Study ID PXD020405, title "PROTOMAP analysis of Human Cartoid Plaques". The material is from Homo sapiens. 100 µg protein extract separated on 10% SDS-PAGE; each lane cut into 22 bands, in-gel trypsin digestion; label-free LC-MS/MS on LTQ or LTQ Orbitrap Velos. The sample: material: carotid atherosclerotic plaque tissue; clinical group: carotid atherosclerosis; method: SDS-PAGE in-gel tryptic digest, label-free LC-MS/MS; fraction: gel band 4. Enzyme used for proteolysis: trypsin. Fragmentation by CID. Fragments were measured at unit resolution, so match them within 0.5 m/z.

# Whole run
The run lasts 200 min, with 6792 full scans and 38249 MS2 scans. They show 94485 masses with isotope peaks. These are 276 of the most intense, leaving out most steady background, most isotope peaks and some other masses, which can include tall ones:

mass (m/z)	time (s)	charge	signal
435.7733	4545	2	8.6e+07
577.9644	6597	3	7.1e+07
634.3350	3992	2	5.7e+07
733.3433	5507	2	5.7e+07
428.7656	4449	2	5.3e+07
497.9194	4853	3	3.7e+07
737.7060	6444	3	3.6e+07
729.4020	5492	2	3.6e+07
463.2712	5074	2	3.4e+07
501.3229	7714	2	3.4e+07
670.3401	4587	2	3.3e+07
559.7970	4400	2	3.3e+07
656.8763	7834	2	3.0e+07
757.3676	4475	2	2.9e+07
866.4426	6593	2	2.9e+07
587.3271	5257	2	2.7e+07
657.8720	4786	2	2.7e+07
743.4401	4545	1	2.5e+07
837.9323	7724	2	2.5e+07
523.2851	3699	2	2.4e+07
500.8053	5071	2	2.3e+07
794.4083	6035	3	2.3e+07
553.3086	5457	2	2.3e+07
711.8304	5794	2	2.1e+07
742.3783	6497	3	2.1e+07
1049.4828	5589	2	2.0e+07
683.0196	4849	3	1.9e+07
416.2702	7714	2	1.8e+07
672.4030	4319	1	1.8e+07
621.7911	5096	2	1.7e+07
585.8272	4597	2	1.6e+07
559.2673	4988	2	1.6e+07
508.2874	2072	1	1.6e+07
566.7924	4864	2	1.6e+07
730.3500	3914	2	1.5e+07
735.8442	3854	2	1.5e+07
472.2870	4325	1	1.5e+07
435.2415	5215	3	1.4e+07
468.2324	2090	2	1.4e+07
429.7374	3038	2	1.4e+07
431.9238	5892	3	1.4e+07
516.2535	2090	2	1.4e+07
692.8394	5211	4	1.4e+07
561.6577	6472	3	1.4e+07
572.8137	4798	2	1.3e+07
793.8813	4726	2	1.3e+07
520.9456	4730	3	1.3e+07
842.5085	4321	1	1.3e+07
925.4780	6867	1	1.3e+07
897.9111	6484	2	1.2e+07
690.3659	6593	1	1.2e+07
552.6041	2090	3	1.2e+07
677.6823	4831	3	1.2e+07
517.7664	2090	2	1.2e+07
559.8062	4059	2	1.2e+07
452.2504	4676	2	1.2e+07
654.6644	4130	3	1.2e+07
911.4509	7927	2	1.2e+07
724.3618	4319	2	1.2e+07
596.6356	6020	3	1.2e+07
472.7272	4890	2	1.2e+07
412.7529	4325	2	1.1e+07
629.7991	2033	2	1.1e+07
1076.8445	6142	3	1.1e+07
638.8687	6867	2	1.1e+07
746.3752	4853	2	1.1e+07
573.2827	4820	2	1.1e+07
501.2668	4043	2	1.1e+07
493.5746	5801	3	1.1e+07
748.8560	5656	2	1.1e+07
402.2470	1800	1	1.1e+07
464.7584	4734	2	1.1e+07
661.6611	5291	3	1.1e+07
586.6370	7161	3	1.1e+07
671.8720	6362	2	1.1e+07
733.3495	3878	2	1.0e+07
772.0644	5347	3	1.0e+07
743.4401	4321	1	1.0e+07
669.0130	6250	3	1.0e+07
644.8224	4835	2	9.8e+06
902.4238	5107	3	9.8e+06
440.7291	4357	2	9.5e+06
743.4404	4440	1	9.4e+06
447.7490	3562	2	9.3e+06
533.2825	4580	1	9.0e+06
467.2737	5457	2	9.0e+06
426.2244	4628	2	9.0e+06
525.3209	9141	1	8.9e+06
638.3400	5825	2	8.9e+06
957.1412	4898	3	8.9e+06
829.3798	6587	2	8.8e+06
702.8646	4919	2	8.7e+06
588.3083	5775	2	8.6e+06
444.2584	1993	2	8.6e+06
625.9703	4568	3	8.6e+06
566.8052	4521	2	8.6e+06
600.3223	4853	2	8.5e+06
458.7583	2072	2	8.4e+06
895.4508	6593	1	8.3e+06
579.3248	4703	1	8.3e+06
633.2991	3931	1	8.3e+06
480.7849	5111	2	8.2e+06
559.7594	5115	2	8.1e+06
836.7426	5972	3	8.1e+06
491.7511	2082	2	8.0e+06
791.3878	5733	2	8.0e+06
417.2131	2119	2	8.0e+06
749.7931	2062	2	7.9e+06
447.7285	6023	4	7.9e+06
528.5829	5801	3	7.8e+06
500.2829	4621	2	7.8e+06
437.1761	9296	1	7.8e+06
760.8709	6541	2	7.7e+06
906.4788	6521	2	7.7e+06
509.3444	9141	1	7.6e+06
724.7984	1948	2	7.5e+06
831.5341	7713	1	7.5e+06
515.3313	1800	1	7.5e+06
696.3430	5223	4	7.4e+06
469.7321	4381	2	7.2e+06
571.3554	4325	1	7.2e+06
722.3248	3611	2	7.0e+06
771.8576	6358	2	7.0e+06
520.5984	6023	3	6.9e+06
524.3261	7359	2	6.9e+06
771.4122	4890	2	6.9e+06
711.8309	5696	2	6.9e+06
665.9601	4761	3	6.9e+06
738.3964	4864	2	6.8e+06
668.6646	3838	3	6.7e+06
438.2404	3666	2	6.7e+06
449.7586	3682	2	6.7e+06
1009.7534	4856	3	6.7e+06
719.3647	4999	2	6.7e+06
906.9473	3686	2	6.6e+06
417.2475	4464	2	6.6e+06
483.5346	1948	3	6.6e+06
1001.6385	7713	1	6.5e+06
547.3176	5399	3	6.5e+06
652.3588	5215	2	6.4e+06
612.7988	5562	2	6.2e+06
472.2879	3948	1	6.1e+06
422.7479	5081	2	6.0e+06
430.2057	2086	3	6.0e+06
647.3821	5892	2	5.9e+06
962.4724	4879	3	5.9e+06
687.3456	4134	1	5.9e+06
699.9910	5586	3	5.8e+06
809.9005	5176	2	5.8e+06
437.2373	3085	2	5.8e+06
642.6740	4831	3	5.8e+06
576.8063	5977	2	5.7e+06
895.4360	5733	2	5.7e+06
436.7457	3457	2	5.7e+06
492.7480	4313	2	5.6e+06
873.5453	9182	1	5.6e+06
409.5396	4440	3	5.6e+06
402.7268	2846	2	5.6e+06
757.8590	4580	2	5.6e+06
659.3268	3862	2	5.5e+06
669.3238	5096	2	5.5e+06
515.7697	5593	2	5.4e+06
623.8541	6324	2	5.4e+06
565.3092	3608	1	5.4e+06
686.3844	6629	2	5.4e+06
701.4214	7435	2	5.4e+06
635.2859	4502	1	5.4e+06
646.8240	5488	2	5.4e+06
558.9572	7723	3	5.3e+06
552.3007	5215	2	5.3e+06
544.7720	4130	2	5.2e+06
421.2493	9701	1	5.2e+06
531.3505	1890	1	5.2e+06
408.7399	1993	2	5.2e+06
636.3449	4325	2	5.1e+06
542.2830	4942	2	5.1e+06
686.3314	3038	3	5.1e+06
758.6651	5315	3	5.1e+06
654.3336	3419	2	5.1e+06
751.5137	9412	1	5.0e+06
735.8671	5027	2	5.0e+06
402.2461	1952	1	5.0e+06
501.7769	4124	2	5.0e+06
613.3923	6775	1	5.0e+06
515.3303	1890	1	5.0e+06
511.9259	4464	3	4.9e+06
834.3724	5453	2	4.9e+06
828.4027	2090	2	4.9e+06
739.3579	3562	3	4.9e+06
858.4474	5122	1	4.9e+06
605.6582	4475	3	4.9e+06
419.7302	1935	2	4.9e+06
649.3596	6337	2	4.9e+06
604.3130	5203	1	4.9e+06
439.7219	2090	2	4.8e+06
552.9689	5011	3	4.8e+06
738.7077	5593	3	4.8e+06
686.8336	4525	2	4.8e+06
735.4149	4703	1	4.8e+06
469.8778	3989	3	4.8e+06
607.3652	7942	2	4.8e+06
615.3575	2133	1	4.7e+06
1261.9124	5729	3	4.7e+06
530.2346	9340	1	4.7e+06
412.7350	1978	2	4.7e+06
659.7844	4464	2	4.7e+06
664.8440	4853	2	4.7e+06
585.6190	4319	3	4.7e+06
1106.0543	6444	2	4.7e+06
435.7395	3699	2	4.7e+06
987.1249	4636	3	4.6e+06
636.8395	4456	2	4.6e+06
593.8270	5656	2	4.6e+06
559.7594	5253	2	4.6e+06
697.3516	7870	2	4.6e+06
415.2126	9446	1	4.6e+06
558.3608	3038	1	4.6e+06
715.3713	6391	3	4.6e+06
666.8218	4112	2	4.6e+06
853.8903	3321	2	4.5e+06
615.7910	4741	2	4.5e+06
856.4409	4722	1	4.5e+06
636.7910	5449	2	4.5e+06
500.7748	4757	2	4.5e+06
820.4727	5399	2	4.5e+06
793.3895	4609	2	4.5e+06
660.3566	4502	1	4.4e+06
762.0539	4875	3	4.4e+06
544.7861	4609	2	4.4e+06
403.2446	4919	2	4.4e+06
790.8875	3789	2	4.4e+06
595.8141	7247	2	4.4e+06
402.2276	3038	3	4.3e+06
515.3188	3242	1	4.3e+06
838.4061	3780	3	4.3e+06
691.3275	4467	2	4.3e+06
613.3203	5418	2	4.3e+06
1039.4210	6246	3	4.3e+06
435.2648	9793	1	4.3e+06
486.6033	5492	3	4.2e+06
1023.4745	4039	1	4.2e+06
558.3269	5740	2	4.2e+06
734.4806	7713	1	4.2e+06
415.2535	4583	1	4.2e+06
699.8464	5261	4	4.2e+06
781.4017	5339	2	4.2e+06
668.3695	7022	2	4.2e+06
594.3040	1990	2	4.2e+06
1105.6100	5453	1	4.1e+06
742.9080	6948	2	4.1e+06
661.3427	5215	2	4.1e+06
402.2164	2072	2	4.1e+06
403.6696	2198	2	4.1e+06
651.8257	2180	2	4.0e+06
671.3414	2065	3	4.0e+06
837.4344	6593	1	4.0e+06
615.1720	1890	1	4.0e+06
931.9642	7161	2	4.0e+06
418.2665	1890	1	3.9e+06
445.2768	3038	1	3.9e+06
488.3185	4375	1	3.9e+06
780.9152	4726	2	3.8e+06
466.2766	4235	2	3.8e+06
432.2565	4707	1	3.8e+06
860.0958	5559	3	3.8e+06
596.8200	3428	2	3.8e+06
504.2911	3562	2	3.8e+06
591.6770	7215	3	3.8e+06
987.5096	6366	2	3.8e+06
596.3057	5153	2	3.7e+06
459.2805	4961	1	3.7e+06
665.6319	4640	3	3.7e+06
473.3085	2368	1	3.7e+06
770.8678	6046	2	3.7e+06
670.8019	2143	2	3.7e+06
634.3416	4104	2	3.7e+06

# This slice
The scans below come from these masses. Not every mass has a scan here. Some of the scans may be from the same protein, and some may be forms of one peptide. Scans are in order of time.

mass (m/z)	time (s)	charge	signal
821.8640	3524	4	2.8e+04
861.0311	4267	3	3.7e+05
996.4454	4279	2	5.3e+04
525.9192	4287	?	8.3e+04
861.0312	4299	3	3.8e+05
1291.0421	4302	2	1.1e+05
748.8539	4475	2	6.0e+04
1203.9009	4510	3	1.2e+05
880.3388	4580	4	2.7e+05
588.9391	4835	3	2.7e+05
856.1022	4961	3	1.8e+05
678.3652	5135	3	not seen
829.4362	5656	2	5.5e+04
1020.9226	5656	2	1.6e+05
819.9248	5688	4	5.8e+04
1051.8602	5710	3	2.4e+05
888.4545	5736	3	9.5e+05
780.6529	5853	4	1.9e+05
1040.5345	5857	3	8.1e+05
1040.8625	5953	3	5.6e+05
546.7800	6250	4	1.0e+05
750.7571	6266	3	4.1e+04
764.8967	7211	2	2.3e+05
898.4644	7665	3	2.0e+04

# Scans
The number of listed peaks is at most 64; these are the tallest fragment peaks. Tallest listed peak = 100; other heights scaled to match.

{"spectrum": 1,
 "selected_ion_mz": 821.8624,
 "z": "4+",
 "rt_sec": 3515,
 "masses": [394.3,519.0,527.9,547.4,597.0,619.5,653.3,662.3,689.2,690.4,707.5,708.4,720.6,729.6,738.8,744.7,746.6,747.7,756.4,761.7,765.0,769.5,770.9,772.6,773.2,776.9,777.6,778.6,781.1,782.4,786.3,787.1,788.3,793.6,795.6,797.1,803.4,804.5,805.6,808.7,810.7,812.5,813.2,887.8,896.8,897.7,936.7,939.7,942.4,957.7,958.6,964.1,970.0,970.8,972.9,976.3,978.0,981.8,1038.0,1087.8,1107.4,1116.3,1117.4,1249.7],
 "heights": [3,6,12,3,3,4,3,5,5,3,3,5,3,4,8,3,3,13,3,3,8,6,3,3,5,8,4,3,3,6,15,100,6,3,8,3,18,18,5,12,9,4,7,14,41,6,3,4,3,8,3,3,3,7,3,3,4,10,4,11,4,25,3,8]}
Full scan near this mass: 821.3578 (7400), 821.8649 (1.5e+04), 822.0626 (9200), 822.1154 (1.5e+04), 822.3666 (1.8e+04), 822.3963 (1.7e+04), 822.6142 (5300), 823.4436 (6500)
Peptide call: GPAGPP[+15.9949]GGP[+15.9949]GDKGDP[+15.9949]GEDGQP[+15.9949]GPDGPP[+15.9949]GPAGTTGQR
Estimated confidence: doubtful, 30%
Fragment assignments:
mz,ion
787.1,y(8)
527.9,y(11)^2
747.7,y(16)^2
803.4,b(18)^2
896.8,b(20)^2
1087.8,b(24)^2
1116.3,b(25)^2
788.3,y(8) isotope

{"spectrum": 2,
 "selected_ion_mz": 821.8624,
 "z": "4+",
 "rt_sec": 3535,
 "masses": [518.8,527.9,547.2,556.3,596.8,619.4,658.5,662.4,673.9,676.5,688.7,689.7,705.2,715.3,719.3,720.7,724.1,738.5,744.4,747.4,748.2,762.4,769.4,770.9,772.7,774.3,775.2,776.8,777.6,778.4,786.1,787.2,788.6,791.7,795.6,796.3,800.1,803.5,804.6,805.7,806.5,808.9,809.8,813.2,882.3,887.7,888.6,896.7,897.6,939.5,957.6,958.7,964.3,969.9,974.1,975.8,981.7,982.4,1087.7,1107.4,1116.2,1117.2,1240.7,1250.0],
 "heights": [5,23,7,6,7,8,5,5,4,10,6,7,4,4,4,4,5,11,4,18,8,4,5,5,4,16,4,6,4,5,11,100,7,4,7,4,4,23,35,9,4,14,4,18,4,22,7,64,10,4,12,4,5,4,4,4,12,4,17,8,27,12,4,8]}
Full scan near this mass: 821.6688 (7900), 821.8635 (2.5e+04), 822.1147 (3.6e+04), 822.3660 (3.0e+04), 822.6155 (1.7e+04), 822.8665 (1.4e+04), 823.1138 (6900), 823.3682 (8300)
Peptide call: GPAGP[+15.9949]P[+15.9949]GGP[+15.9949]GDKGDPGEDGQP[+15.9949]GPDGPP[+15.9949]GPAGTTGQR
Estimated confidence: doubtful, 10%
Lower-ranked matches: GP[+15.9949]AGPP[+15.9949]GGP[+15.9949]GDKGDPGEDGQP[+15.9949]GPDGPP[+15.9949]GPAGTTGQR - doubtful, 10%; GPAGP[+15.9949]PGGP[+15.9949]GDKGDP[+15.9949]GEDGQP[+15.9949]GPDGPP[+15.9949]GPAGTTGQR - doubtful, 10%; GP[+15.9949]AGPPGGP[+15.9949]GDKGDP[+15.9949]GEDGQP[+15.9949]GPDGPP[+15.9949]GPAGTTGQR - doubtful, 10%
The fragments leave the site open.
Fragment assignments, taking the likeliest candidate:
mz,ion
619.4,y(6)
787.2,y(8)
957.6,y(10)
527.9,y(11)^2
747.4,y(16)^2
896.7,b(20)^2
1250.0,b(28)^2
769.4,y(8)-H2O
939.5,y(10)-H2O
887.7,b(20)-H2O^2
981.7,b(22)^2 or y(21)-H2O^2
1087.7,b(24)^2 or y(23)-H2O^2
1107.4,b(25)-H2O^2 or b(25)-NH3^2
1116.2,b(25)^2 or y(24)-H2O^2
958.7,y(10) isotope

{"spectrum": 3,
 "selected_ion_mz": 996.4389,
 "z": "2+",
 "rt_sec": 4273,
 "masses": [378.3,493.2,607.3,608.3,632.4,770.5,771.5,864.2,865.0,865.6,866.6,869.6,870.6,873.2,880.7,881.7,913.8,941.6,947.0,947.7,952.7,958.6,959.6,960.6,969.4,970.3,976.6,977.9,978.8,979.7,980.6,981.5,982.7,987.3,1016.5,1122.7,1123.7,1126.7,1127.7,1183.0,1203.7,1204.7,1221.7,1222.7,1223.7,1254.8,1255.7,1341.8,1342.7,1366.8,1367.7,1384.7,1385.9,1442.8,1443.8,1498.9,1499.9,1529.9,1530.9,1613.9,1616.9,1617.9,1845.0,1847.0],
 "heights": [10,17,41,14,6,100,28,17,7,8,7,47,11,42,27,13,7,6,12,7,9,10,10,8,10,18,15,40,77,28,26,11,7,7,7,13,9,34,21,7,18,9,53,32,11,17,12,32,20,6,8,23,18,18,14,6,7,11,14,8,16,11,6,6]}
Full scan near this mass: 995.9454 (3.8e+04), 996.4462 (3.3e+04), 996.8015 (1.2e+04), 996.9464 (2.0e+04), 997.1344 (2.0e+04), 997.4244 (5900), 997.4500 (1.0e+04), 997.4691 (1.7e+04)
Peptide call: VFQSSTSQEQVYN[+0.9840]DC[+57.0215]AK
Estimated confidence: leaning, 70%
Lower-ranked matches: VFQSSTSQEQVYNDC[+57.0215]AK isolated at M+1 - doubtful, 25%
Fragment assignments, taking the likeliest candidate:
mz,ion
378.3,y(3)
493.2,y(4)
1530.9,y(13)
873.2,y(15)^2
947.0,y(16)^2
865.6,b(8)
1122.7,b(10)
1221.7,b(11)
1384.7,b(12)
1499.9,b(13)
632.4,b(6)-H2O
976.6,b(9)-H2O
1203.7,b(11)-H2O
1366.8,b(12)-H2O
1367.7,b(12)-NH3
1123.7,b(10) isotope
1222.7,b(11) isotope
1385.9,b(12) isotope

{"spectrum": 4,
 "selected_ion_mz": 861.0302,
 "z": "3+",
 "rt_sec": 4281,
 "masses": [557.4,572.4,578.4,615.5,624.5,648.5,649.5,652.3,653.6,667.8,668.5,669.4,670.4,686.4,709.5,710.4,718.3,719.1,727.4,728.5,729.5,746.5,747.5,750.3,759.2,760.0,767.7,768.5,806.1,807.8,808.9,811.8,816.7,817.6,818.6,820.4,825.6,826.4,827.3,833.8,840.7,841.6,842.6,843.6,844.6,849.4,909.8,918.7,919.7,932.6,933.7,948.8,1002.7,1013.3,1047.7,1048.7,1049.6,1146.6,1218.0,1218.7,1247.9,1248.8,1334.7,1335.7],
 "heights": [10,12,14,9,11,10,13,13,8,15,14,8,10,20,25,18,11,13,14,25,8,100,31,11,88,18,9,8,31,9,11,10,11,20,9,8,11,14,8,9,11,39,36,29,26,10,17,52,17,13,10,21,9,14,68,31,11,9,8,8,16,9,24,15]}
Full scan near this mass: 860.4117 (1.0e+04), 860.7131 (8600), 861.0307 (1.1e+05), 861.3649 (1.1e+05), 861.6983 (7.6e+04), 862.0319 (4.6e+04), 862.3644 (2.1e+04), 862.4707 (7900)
Peptide call: NDAGQAEC[+71.0371]SC[+57.0215]QVTVDDAPASENTK
Estimated confidence: doubtful, 35%
Fragment assignments:
mz,ion
578.4,y(5)
649.5,y(6)
746.5,y(7)
817.6,y(8)
932.6,y(9)
1047.7,y(10)
1146.6,y(11)
1247.9,y(12)
624.5,y(12)^2
948.8,y(17)^2
1013.3,y(18)^2
557.4,b(6)
686.4,b(7)
1334.7,b(12)
667.8,b(12)^2
825.6,b(15)^2
918.7,b(17)^2
1002.7,b(19)^2
1218.0,b(23)^2
728.5,y(7)-H2O
709.5,b(13)-H2O^2
759.2,b(14)-H2O^2
816.7,b(15)-H2O^2
747.5,y(7) isotope
818.6,y(8) isotope
1248.8,y(12) isotope
1335.7,b(12) isotope

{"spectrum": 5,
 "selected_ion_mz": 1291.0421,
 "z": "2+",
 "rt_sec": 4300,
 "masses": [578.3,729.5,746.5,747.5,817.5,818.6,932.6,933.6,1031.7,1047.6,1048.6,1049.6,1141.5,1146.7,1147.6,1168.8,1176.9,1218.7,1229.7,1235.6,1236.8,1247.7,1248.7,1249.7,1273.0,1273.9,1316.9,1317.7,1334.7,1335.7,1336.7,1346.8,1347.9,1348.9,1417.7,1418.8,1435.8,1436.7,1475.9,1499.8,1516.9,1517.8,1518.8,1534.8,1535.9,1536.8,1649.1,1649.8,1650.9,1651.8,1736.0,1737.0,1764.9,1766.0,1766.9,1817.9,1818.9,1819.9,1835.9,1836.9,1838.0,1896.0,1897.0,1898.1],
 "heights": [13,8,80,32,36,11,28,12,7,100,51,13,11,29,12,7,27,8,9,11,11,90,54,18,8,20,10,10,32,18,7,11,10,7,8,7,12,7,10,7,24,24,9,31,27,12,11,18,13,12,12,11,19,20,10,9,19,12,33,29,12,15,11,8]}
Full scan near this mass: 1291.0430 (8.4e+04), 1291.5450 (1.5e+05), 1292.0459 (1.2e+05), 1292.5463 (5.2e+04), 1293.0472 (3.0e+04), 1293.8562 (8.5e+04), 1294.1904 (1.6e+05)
Peptide call: NDAGQAEC[+57.0215]SC[+71.0371]QVTVDDAPASENTK
Estimated confidence: leaning, 70%
Fragment assignments:
mz,ion
578.3,y(5)
746.5,y(7)
817.5,y(8)
932.6,y(9)
1047.6,y(10)
1146.7,y(11)
1247.7,y(12)
1346.8,y(13)
1736.0,y(16)
1896.0,y(17)
1176.9,y(22)^2
1235.6,b(11)
1334.7,b(12)
1435.8,b(13)
1534.8,b(14)
1649.8,b(15)
1764.9,b(16)
1835.9,b(17)
729.5,y(7)-NH3
1229.7,y(12)-H2O
1218.7,b(11)-NH3
1417.7,b(13)-H2O
1516.9,b(14)-H2O
1817.9,b(17)-H2O
1818.9,b(17)-NH3
747.5,y(7) isotope
818.6,y(8) isotope
1048.6,y(10) isotope
1147.6,y(11) isotope
1248.7,y(12) isotope
1335.7,b(12) isotope
1347.9,y(13) isotope
1436.7,b(13) isotope
1535.9,b(14) isotope
1650.9,b(15) isotope
1737.0,y(16) isotope
1766.0,b(16) isotope
1819.9,b(17)-NH3 isotope
1836.9,b(17) isotope
1897.0,y(17) isotope

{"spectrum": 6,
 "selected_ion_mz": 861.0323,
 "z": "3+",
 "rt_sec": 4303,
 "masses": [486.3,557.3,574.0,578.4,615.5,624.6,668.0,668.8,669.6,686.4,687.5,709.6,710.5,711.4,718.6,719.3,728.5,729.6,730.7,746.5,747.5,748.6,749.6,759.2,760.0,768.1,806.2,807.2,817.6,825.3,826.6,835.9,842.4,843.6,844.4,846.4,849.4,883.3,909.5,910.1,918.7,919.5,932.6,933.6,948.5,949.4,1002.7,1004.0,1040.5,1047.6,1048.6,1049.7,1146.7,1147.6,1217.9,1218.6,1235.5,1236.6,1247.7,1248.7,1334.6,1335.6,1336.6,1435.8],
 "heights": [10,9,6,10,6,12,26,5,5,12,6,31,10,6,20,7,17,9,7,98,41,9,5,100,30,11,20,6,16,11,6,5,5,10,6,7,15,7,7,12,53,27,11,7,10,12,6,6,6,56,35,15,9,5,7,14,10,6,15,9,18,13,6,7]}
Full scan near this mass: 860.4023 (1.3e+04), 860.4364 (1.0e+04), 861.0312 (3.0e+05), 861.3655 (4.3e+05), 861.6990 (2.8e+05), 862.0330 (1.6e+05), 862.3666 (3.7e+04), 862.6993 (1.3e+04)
Peptide call: NDAGQAEC[+57.0215]SC[+71.0371]QVTVDDAPASENTK
Estimated confidence: leaning, 70%
Fragment assignments:
mz,ion
578.4,y(5)
746.5,y(7)
817.6,y(8)
932.6,y(9)
1047.6,y(10)
1146.7,y(11)
574.0,y(11)^2
1247.7,y(12)
624.6,y(12)^2
948.5,y(17)^2
486.3,b(5)
557.3,b(6)
686.4,b(7)
846.4,b(8)
1235.5,b(11)
1334.6,b(12)
668.0,b(12)^2
718.6,b(13)^2
768.1,b(14)^2
918.7,b(17)^2
1002.7,b(19)^2
728.5,y(7)-H2O
615.5,y(12)-H2O^2
709.6,b(13)-H2O^2
759.2,b(14)-H2O^2
909.5,b(17)-H2O^2
825.3,y(15)^2 or b(15)^2
687.5,b(7) isotope
729.6,y(7)-H2O isotope
747.5,y(7) isotope
933.6,y(9) isotope
1147.6,y(11) isotope
1236.6,b(11) isotope
1248.7,y(12) isotope
1335.6,b(12) isotope

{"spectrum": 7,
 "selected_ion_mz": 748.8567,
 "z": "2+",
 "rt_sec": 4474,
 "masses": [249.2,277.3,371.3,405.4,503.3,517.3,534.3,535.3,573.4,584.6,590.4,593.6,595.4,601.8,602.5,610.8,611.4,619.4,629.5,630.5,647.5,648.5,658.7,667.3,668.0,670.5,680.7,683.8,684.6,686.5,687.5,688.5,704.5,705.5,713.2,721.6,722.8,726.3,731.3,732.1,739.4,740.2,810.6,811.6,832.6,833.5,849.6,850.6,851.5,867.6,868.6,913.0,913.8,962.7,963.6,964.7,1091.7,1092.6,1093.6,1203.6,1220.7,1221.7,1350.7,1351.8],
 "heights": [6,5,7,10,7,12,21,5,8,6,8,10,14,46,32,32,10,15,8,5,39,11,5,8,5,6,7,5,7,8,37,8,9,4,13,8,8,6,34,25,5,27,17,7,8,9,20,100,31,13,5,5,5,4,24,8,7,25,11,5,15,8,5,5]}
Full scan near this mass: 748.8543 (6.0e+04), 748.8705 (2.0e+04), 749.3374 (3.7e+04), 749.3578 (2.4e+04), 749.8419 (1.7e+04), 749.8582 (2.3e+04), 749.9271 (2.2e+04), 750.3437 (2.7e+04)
Peptide call: QEM[+15.9949]ELAMKMLEK
Estimated confidence: fairly confident, 90%
Fragment assignments:
mz,ion
648.5,y(5)
850.6,y(7)
963.6,y(8)
1092.6,y(9)
405.4,b(3)
534.3,b(4)
647.5,b(5)
371.3,y(3)-H2O
503.3,y(4)-NH3
832.6,y(7)-H2O
833.5,y(7)-NH3
517.3,b(4)-NH3
629.5,b(5)-H2O
1091.7,b(9)-NH3
1203.6,b(10)-H2O
602.5,b(10)-H2O^2
619.4,a(5)
611.4,b(10)^2 or y(10)-H2O^2
740.2,p-H2O^2
535.3,b(4) isotope
851.5,y(7) isotope
964.7,y(8) isotope
1093.6,y(9) isotope

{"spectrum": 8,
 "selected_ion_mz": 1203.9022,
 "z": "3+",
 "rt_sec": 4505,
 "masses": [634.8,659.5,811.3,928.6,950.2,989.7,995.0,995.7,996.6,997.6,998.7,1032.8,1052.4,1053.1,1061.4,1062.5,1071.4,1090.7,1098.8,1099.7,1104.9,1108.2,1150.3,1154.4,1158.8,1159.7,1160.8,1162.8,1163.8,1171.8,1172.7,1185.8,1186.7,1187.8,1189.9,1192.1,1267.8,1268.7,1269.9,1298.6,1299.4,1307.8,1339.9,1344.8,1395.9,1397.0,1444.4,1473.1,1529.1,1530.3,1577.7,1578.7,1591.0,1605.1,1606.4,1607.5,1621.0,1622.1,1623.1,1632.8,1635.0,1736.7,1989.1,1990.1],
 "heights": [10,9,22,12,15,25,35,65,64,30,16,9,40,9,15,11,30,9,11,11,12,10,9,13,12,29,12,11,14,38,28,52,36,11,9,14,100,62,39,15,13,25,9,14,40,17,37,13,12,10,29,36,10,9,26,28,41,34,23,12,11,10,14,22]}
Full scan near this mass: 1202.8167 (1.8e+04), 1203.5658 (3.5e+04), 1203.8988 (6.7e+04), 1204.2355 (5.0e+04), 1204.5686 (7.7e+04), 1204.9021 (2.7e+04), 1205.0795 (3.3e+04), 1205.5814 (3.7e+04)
Peptide call: DGAVGERGDRGDPGPAGLPGSQGAPGTPGPVGAPGDAGQ[+0.9840]R isolated at M+1
Estimated confidence: doubtful, 20%
Lower-ranked matches: DGAVGERGDRGDPGPAGLPGSQGAPGTPGPVGAPGDAGQR isolated at M+2 - doubtful, 10%
The extra dalton could be deamidation or an isotope peak.
Fragment assignments, taking the likeliest candidate:
mz,ion
928.6,y(10)
1298.6,y(30)^2
1052.4,b(23)^2 or b(11)-H2O

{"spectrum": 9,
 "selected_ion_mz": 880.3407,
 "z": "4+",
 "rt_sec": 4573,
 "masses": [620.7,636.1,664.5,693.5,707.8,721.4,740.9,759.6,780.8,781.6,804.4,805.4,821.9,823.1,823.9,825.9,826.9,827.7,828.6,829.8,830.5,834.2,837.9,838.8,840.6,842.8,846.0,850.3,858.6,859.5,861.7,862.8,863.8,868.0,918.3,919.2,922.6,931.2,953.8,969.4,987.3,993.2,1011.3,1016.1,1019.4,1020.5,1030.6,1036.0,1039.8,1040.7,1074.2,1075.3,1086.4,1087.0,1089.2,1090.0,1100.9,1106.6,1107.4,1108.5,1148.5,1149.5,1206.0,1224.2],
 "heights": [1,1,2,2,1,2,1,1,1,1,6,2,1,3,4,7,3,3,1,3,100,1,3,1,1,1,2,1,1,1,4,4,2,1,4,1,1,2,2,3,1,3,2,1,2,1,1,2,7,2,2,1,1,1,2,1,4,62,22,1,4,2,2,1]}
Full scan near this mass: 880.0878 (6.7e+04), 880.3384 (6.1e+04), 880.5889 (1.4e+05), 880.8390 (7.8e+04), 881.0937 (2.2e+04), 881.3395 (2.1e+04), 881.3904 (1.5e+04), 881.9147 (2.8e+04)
Peptide call: SNPDQADVDHDFVGDAC[+57.0215]DSDQDQDGDGHQ[+0.9840]DSR
Estimated confidence: tentative, 40%
Lower-ranked matches: SNPDQADVDHDFVGDAC[+57.0215]DSDQDQDGDGHQDSR isolated at M+1 - doubtful, 25%; SNPDQADVDHDFVGDAC[+57.0215]DSDQ[+0.9840]DQDGDGHQDSR - doubtful, 15%; SNPDQADVDHDFVGDAC[+57.0215]DSDQDQ[+0.9840]DGDGHQDSR - doubtful, 15%
Fragment assignments, taking the likeliest candidate:
mz,ion
918.3,y(16)^2
1039.8,y(19)^2
1106.6,y(30)^3

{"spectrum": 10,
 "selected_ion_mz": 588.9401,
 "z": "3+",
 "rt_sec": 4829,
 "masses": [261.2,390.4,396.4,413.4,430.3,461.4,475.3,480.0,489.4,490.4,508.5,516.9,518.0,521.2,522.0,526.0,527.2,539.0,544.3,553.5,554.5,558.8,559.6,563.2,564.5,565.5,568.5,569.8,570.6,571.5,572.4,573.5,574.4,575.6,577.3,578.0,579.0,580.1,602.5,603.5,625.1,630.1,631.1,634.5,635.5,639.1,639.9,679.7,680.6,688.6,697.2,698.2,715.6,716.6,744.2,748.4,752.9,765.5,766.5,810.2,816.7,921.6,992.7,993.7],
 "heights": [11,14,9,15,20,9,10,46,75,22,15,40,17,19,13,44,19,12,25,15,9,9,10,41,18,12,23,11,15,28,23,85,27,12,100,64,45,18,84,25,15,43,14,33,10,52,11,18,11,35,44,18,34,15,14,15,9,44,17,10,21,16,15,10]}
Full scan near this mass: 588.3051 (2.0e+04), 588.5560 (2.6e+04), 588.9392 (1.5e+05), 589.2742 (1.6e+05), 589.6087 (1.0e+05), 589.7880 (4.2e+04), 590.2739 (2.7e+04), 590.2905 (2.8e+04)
Peptide call: QEHC[+57.0215]GC[+71.0371]YTLLVENK
Estimated confidence: leaning, 70%
Fragment assignments:
mz,ion
261.2,y(2)
390.4,y(3)
489.4,y(4)
602.5,y(5)
715.6,y(6)
816.7,y(7)
577.3,y(9)^2
475.3,b(7)^2
526.0,b(8)^2
639.1,b(10)^2
688.6,b(11)^2
752.9,b(12)^2
516.9,b(8)-H2O^2
573.5,b(9)-H2O^2
630.1,b(10)-H2O^2
810.2,b(13)^2 or y(13)-H2O^2
603.5,y(5) isotope
716.6,y(6) isotope

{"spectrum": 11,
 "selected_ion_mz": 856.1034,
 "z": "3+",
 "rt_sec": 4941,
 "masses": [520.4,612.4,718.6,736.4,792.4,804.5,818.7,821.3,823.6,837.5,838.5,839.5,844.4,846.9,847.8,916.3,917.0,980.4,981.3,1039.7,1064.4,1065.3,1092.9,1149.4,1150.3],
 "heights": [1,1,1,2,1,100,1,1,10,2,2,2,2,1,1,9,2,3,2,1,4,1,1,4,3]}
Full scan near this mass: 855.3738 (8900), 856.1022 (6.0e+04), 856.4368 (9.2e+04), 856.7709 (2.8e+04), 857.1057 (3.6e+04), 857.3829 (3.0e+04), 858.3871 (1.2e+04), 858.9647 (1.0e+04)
Peptide call: unassigned

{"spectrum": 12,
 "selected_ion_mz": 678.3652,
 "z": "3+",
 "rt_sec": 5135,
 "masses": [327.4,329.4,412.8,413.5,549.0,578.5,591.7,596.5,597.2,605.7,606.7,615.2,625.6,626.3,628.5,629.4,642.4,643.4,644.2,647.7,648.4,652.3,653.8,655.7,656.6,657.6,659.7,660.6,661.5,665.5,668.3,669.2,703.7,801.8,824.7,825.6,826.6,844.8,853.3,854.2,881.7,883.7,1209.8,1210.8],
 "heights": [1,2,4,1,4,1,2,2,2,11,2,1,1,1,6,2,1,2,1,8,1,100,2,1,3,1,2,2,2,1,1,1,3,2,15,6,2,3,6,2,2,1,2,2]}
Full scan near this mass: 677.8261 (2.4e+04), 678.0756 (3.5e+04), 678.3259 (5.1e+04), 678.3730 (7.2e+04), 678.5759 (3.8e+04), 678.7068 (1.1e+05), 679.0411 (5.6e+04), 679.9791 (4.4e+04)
Peptide call: not identified

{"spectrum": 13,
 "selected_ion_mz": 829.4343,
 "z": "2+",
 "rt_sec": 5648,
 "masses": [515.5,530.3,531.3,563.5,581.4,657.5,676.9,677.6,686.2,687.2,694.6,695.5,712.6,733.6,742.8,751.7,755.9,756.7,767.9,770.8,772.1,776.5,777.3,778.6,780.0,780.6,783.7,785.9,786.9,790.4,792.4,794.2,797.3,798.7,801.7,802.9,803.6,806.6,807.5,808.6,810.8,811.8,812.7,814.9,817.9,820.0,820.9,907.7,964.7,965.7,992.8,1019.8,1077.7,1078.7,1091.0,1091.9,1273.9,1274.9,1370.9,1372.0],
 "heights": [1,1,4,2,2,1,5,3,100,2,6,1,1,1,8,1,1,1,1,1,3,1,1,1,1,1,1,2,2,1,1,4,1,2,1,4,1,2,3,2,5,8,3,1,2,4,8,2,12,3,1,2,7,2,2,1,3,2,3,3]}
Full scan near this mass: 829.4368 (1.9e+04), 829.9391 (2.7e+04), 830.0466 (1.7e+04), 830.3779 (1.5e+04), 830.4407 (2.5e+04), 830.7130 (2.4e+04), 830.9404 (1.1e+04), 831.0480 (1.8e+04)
Peptide call: SSLPPVLGTESD[+57.0215]ATVK
Estimated confidence: tentative, 50%
Lower-ranked matches: SSLPPVLGTE[+57.0215]SDATVK - doubtful, 20%
The fragments leave the site open.
Fragment assignments, taking the likeliest candidate:
mz,ion
677.6,y(6)
806.6,y(7)
964.7,y(9)
1077.7,y(10)
1273.9,y(12)
1370.9,y(13)
686.2,y(13)^2
742.8,y(14)^2
694.6,b(7)
820.9,p-H2O^2
695.5,b(7) isotope
965.7,y(9) isotope
1078.7,y(10) isotope
1274.9,y(12) isotope
1372.0,y(13) isotope

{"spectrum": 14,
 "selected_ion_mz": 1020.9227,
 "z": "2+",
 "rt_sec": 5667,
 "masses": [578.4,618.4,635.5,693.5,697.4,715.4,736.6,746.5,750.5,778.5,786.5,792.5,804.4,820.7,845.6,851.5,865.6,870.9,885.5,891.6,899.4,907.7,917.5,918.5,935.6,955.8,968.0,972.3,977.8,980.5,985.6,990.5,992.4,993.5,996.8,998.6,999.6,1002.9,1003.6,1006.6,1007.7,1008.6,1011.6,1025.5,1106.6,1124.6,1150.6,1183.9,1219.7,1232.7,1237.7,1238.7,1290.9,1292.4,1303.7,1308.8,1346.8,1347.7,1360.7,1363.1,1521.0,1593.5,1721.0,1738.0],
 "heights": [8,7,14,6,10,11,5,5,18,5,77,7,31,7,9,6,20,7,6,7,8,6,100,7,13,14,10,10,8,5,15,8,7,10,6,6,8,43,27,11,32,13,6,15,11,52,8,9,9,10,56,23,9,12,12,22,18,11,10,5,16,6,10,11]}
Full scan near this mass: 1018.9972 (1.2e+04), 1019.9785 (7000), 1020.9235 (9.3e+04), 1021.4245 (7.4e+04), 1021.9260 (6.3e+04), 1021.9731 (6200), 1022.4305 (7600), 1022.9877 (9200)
Peptide call: unassigned

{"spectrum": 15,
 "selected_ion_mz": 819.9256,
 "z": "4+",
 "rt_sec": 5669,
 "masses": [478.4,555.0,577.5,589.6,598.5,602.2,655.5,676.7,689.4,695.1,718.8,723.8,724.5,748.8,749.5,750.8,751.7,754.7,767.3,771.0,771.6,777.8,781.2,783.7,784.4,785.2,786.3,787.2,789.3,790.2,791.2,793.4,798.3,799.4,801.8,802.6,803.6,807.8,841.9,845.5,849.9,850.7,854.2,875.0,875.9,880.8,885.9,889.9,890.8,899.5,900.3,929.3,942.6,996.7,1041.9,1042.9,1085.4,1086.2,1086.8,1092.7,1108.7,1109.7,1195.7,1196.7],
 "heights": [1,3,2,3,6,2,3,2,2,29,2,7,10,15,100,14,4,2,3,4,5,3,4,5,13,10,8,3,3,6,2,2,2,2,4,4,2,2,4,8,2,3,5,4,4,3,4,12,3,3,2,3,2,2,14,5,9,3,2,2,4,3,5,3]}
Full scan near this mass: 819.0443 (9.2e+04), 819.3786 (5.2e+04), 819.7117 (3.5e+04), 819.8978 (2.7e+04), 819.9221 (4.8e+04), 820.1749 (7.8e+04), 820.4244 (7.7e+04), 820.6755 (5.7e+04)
Peptide call: RVASGPSPGEGISPQSAQ[+0.9840]APQAPGDNHVVPVLR
Estimated confidence: tentative, 45%
Lower-ranked matches: RVASGPSPGEGISPQSAQAPQAPGDN[+0.9840]HVVPVLR - doubtful, 20%; RVASGPSPGEGISPQ[+0.9840]SAQAPQAPGDNHVVPVLR - doubtful, 15%
The fragments leave the site open.
Fragment assignments, taking the likeliest candidate:
mz,ion
749.5,y(14)^2
1041.9,y(20)^2
695.1,y(20)^3
1085.4,y(21)^2
655.5,b(7)
1108.7,b(12)
1195.7,b(13)
889.9,b(19)^2
724.5,a(8)
1109.7,b(12) isotope
1196.7,b(13) isotope

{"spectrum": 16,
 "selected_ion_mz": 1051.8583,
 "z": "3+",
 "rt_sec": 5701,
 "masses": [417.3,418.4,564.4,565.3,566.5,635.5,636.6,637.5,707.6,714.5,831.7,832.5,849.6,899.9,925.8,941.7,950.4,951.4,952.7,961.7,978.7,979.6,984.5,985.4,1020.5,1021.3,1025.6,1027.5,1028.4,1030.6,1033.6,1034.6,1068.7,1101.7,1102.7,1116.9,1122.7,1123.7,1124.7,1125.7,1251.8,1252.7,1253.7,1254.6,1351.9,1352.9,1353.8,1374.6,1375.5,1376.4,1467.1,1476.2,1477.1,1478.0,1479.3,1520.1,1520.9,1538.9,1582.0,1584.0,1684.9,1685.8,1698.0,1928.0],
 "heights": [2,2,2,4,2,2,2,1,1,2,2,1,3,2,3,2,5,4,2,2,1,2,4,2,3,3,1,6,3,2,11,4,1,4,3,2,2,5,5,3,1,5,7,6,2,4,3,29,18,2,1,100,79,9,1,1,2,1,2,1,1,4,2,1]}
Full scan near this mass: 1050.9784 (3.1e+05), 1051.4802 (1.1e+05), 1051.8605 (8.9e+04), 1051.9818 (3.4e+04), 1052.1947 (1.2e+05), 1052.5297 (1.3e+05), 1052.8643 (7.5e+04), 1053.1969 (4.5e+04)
Peptide call: THSPSSKDEQSIGLKDSLLAHSSDPVEMR isolated at M+2
Estimated confidence: tentative, 60%
Fragment assignments:
mz,ion
1684.9,y(15)
984.5,y(18)^2

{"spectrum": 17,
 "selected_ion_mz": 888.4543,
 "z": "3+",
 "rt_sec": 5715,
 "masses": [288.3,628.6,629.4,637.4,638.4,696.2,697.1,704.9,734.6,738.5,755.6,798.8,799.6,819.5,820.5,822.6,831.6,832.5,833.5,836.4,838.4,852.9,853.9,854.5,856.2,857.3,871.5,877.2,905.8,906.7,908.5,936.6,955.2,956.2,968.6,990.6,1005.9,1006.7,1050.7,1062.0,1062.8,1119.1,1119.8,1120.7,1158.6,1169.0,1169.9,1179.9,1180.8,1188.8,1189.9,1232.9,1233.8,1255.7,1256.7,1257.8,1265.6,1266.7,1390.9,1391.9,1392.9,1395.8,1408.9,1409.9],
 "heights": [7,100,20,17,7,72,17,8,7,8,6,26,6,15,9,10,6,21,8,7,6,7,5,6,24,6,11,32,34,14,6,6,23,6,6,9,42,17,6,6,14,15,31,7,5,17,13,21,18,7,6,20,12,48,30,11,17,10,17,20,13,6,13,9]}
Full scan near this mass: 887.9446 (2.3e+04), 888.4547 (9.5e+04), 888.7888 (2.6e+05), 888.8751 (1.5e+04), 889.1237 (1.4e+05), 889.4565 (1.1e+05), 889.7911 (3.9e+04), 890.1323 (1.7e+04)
Peptide call: QAQVNLTVVDKPDPPAGTPC[+71.0371]ASDIR
Estimated confidence: leaning, 70%
Fragment assignments:
mz,ion
288.3,y(2)
832.5,y(7)
990.6,y(9)
1158.6,y(11)
1255.7,y(12)
628.6,y(12)^2
734.6,y(14)^2
798.8,y(15)^2
856.2,y(16)^2
905.8,y(17)^2
955.2,y(18)^2
1005.9,y(19)^2
1062.0,y(20)^2
1119.1,y(21)^2
1169.0,y(22)^2
1232.9,y(23)^2
755.6,b(7)
854.5,b(8)
1408.9,b(13)
704.9,b(13)^2
1188.8,b(23)^2
836.4,b(8)-H2O
936.6,b(9)-NH3
1050.7,b(10)-H2O
696.2,b(13)-H2O^2
637.4,b(6)-NH3 or y(18)^3
833.5,y(7) isotope
1256.7,y(12) isotope
1409.9,b(13) isotope

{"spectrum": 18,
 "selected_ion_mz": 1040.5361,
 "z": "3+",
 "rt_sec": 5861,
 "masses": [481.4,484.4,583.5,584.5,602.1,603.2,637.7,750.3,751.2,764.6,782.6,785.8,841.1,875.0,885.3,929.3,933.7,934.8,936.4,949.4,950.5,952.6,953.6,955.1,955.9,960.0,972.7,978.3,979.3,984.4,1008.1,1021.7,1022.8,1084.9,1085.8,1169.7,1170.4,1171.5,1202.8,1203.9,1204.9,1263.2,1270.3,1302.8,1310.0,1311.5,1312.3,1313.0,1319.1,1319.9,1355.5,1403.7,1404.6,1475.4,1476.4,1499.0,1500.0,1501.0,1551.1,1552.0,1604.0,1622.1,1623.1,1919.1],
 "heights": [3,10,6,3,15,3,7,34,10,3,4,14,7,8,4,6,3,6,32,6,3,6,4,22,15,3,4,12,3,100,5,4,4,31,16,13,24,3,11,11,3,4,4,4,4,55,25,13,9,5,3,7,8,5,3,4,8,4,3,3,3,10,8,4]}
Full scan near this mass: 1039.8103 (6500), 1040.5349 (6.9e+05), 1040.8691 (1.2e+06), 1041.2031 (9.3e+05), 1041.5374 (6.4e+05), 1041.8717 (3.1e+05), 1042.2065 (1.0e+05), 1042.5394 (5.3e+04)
Peptide call: VASGPSPGEGISPQSAQAPQAPGDNHVVPVLR
Estimated confidence: fairly confident, 90%
Fragment assignments:
mz,ion
484.4,y(4)
583.5,y(5)
933.7,y(8)
1202.8,y(11)
602.1,y(11)^2
637.7,y(12)^2
1499.0,y(14)
750.3,y(14)^2
785.8,y(15)^2
885.3,y(17)^2
1084.9,y(21)^2
1169.7,y(23)^2
1311.5,y(26)^2
955.1,y(29)^3
1475.4,y(30)^2
782.6,b(9)
952.6,b(11)
1622.1,b(18)
1319.1,b(28)^2
481.4,b(6)-H2O
764.6,b(9)-H2O
1021.7,b(12)-H2O
978.3,y(30)-H2O^3 or y(30)-NH3^3
584.5,y(5) isotope
953.6,b(11) isotope
1203.9,y(11) isotope
1623.1,b(18) isotope

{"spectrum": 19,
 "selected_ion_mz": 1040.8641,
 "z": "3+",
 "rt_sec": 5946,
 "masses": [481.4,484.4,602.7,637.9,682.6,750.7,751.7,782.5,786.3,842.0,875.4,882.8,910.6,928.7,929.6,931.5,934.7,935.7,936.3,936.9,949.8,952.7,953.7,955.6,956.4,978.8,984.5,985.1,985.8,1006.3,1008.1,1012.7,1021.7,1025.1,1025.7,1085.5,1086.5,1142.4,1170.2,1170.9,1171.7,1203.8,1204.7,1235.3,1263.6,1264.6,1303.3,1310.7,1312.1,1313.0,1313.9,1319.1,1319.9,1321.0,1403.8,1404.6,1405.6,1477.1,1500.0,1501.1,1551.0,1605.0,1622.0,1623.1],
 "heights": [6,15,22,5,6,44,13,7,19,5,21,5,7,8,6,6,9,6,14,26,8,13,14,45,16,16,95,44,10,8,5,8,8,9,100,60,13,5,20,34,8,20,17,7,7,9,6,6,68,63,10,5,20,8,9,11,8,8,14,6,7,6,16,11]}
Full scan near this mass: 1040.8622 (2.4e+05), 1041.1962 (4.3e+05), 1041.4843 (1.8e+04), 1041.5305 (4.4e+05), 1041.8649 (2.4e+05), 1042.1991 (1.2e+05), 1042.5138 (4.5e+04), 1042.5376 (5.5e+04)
Peptide call: VASGPSPGEGISPQSAQAPQAPGDN[+0.9840]HVVPVLR
Estimated confidence: tentative, 40%
Fragment assignments:
mz,ion
484.4,y(4)
682.6,y(6)
934.7,y(8)
1203.8,y(11)
602.7,y(11)^2
637.9,y(12)^2
1500.0,y(14)
750.7,y(14)^2
786.3,y(15)^2
1085.5,y(21)^2
1170.2,y(23)^2
1263.6,y(25)^2
1312.1,y(26)^2
1403.8,y(28)^2
936.3,y(28)^3
955.6,y(29)^3
984.5,y(30)^3
782.5,b(9)
952.7,b(11)
1264.6,b(14)
1551.0,b(17)
1622.0,b(18)
481.4,b(6)-H2O
1021.7,b(12)-H2O
935.7,y(8) isotope
1204.7,y(11) isotope
1501.1,y(14) isotope
1623.1,b(18) isotope

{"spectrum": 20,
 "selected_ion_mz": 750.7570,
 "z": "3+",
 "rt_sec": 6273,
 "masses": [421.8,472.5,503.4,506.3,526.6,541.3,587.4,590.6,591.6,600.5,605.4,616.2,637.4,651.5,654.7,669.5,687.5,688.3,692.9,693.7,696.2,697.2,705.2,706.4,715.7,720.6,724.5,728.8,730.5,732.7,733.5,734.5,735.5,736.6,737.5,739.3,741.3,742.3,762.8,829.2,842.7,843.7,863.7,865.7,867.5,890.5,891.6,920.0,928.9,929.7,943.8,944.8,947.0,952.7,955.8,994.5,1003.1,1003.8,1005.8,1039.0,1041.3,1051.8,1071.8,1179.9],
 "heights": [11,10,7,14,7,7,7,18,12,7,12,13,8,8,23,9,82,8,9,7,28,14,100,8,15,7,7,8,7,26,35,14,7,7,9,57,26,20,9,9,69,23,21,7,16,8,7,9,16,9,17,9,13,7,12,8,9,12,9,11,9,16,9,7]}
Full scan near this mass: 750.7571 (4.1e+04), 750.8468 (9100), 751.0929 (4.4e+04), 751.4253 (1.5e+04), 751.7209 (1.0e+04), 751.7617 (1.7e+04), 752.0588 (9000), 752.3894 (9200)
Peptide call: GAVLGRPTLSVQQTPEGSLLAR
Estimated confidence: confident, 99%
Fragment assignments:
mz,ion
472.5,y(4)
842.7,y(8)
943.8,y(9)
1071.8,y(10)
600.5,y(11)^2
955.8,y(18)^2
651.5,b(7)
865.7,b(9)
952.7,b(10)
1051.8,b(11)
1179.9,b(12)
590.6,b(12)^2
654.7,b(13)^2
705.2,b(14)^2
1039.0,b(21)^2
696.2,b(14)-H2O^2
1003.1,b(20)^2 or y(19)-H2O^2
843.7,y(8) isotope
944.8,y(9) isotope

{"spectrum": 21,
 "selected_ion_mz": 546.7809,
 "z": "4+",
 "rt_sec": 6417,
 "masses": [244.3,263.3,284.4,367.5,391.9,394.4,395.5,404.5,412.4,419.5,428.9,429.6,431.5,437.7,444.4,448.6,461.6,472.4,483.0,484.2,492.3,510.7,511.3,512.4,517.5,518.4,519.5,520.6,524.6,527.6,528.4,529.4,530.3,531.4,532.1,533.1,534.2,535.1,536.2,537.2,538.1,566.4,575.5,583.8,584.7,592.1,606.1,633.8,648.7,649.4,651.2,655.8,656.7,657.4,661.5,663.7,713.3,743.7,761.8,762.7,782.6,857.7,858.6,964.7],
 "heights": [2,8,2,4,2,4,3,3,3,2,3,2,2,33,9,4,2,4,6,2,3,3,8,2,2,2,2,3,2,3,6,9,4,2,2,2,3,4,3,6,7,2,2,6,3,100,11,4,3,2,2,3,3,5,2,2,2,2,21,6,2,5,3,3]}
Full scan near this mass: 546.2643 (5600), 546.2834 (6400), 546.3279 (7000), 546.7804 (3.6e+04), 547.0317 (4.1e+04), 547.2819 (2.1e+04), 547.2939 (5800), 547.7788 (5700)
Peptide call: unidentified

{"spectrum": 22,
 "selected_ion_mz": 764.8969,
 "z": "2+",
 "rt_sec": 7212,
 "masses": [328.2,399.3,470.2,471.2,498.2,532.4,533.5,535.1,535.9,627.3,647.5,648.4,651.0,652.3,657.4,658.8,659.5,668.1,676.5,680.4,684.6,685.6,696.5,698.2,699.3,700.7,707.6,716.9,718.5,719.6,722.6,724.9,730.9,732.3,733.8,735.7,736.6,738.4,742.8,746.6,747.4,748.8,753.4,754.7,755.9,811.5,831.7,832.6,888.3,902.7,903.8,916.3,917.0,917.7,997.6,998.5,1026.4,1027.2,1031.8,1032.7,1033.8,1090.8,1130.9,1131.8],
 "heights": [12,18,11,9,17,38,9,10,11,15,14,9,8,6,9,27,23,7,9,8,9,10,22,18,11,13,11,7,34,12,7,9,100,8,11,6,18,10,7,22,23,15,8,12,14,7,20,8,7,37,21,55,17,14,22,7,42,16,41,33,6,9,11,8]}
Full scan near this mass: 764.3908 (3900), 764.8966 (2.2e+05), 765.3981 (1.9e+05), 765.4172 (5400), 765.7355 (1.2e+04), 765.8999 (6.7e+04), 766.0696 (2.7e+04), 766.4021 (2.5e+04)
Peptide call: PDDAVEALADSLGKK
Estimated confidence: confident, 99%
Fragment assignments:
mz,ion
532.4,y(5)
647.5,y(6)
718.5,y(7)
831.7,y(8)
902.7,y(9)
1031.8,y(10)
1130.9,y(11)
328.2,b(3)
399.3,b(4)
498.2,b(5)
627.3,b(6)
811.5,b(8)
997.6,b(10)
680.4,b(7)-H2O
470.2,a(5)
755.9,p-H2O^2
533.5,y(5) isotope
719.6,y(7) isotope
832.6,y(8) isotope
903.8,y(9) isotope
998.5,b(10) isotope
1032.7,y(10) isotope
1131.8,y(11) isotope

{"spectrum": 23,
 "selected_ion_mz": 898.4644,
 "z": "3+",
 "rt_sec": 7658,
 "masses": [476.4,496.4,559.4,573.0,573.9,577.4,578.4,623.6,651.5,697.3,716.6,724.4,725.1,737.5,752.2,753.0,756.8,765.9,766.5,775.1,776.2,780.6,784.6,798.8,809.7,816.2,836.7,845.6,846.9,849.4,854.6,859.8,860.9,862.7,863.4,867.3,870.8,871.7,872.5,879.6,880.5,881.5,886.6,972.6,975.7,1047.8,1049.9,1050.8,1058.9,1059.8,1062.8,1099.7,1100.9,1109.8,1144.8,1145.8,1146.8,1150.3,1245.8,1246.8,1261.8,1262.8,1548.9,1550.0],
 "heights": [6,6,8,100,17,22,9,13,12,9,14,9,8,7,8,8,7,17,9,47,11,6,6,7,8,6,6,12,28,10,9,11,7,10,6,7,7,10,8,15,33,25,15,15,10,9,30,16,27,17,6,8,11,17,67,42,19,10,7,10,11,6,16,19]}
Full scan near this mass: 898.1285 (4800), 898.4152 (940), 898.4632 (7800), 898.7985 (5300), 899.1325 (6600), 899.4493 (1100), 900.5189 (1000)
Peptide call: FTQVTPTSLSAQWTPPNVQLTGYR isolated at M+1
Estimated confidence: tentative, 55%
Lower-ranked matches: FTQVTPTSLSAQWTPPN[+0.9840]VQLTGYR - doubtful, 20%; FTQVTPTSLSAQ[+0.9840]WTPPNVQLTGYR - doubtful, 5%
Fragment assignments, taking the likeliest candidate:
mz,ion
496.4,y(4)
737.5,y(6)
836.7,y(7)
1047.8,y(9)
1144.8,y(10)
573.0,y(10)^2
1245.8,y(11)
623.6,y(11)^2
716.6,y(12)^2
780.6,y(13)^2
816.2,y(14)^2
859.8,y(15)^2
1058.9,y(19)^2
476.4,b(4)
577.4,b(5)
862.7,b(8)
975.7,b(9)
1062.8,b(10)
1261.8,b(12)
724.4,b(13)^2
1548.9,b(14)
775.1,b(14)^2
559.4,b(5)-H2O
578.4,b(5) isotope
1145.8,y(10) isotope
1262.8,b(12) isotope

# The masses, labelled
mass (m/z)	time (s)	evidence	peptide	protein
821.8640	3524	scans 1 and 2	GPAGPP[+15.9949]GGP[+15.9949]GDKGDP[+15.9949]GEDGQP[+15.9949]GPDGPP[+15.9949]GPAGTTGQR (only a guess)	COL5A2, if the peptide is right
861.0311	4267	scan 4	NDAGQAEC[+71.0371]SC[+57.0215]QVTVDDAPASENTK (only a guess)	MYLK, if the peptide is right
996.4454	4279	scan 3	VFQSSTSQEQVYN[+0.9840]DC[+57.0215]AK (modification uncertain)	KIF5B
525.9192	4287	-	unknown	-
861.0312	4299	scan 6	NDAGQAEC[+57.0215]SC[+71.0371]QVTVDDAPASENTK (uncertain)	MYLK, if the peptide is right
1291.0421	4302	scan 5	NDAGQAEC[+57.0215]SC[+71.0371]QVTVDDAPASENTK (uncertain)	MYLK, if the peptide is right
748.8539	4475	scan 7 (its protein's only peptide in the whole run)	QEM[+15.9949]ELAMKMLEK	RUFY3 (rests on one peptide)
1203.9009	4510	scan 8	DGAVGERGDRGDPGPAGLPGSQGAPGTPGPVGAPGDAGQ[+0.9840]R isolated at M+1 (only a guess)	COL5A2, if the peptide is right
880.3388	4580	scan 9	SNPDQADVDHDFVGDAC[+57.0215]DSDQDQDGDGHQ[+0.9840]DSR (modification uncertain)	COMP
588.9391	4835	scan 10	QEHC[+57.0215]GC[+71.0371]YTLLVENK (uncertain)	MYLK, if the peptide is right
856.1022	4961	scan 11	unknown	-
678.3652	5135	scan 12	unknown	-
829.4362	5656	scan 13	SSLPPVLGTESD[+57.0215]ATVK (only a guess)	MYLK, if the peptide is right
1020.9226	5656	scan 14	unknown	-
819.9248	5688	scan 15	RVASGPSPGEGISPQSAQ[+0.9840]APQAPGDNHVVPVLR (only a guess)	MVP, if the peptide is right
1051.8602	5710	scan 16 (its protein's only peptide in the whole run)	THSPSSKDEQSIGLKDSLLAHSSDPVEMR isolated at M+2 (uncertain)	PTPRF, if the peptide is right (rests on one peptide)
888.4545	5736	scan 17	QAQVNLTVVDKPDPPAGTPC[+71.0371]ASDIR (uncertain)	MYLK, if the peptide is right
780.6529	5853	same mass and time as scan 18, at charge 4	VASGPSPGEGISPQSAQAPQAPGDNHVVPVLR	MVP
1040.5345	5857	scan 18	VASGPSPGEGISPQSAQAPQAPGDNHVVPVLR	MVP
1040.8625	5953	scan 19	VASGPSPGEGISPQSAQAPQAPGDN[+0.9840]HVVPVLR (only a guess)	MVP, if the peptide is right
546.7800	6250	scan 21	unknown	-
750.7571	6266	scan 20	GAVLGRPTLSVQQTPEGSLLAR	PTPRS
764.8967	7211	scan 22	PDDAVEALADSLGKK	CAST
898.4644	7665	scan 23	FTQVTPTSLSAQWTPPNVQLTGYR isolated at M+1 (modification uncertain)	FN1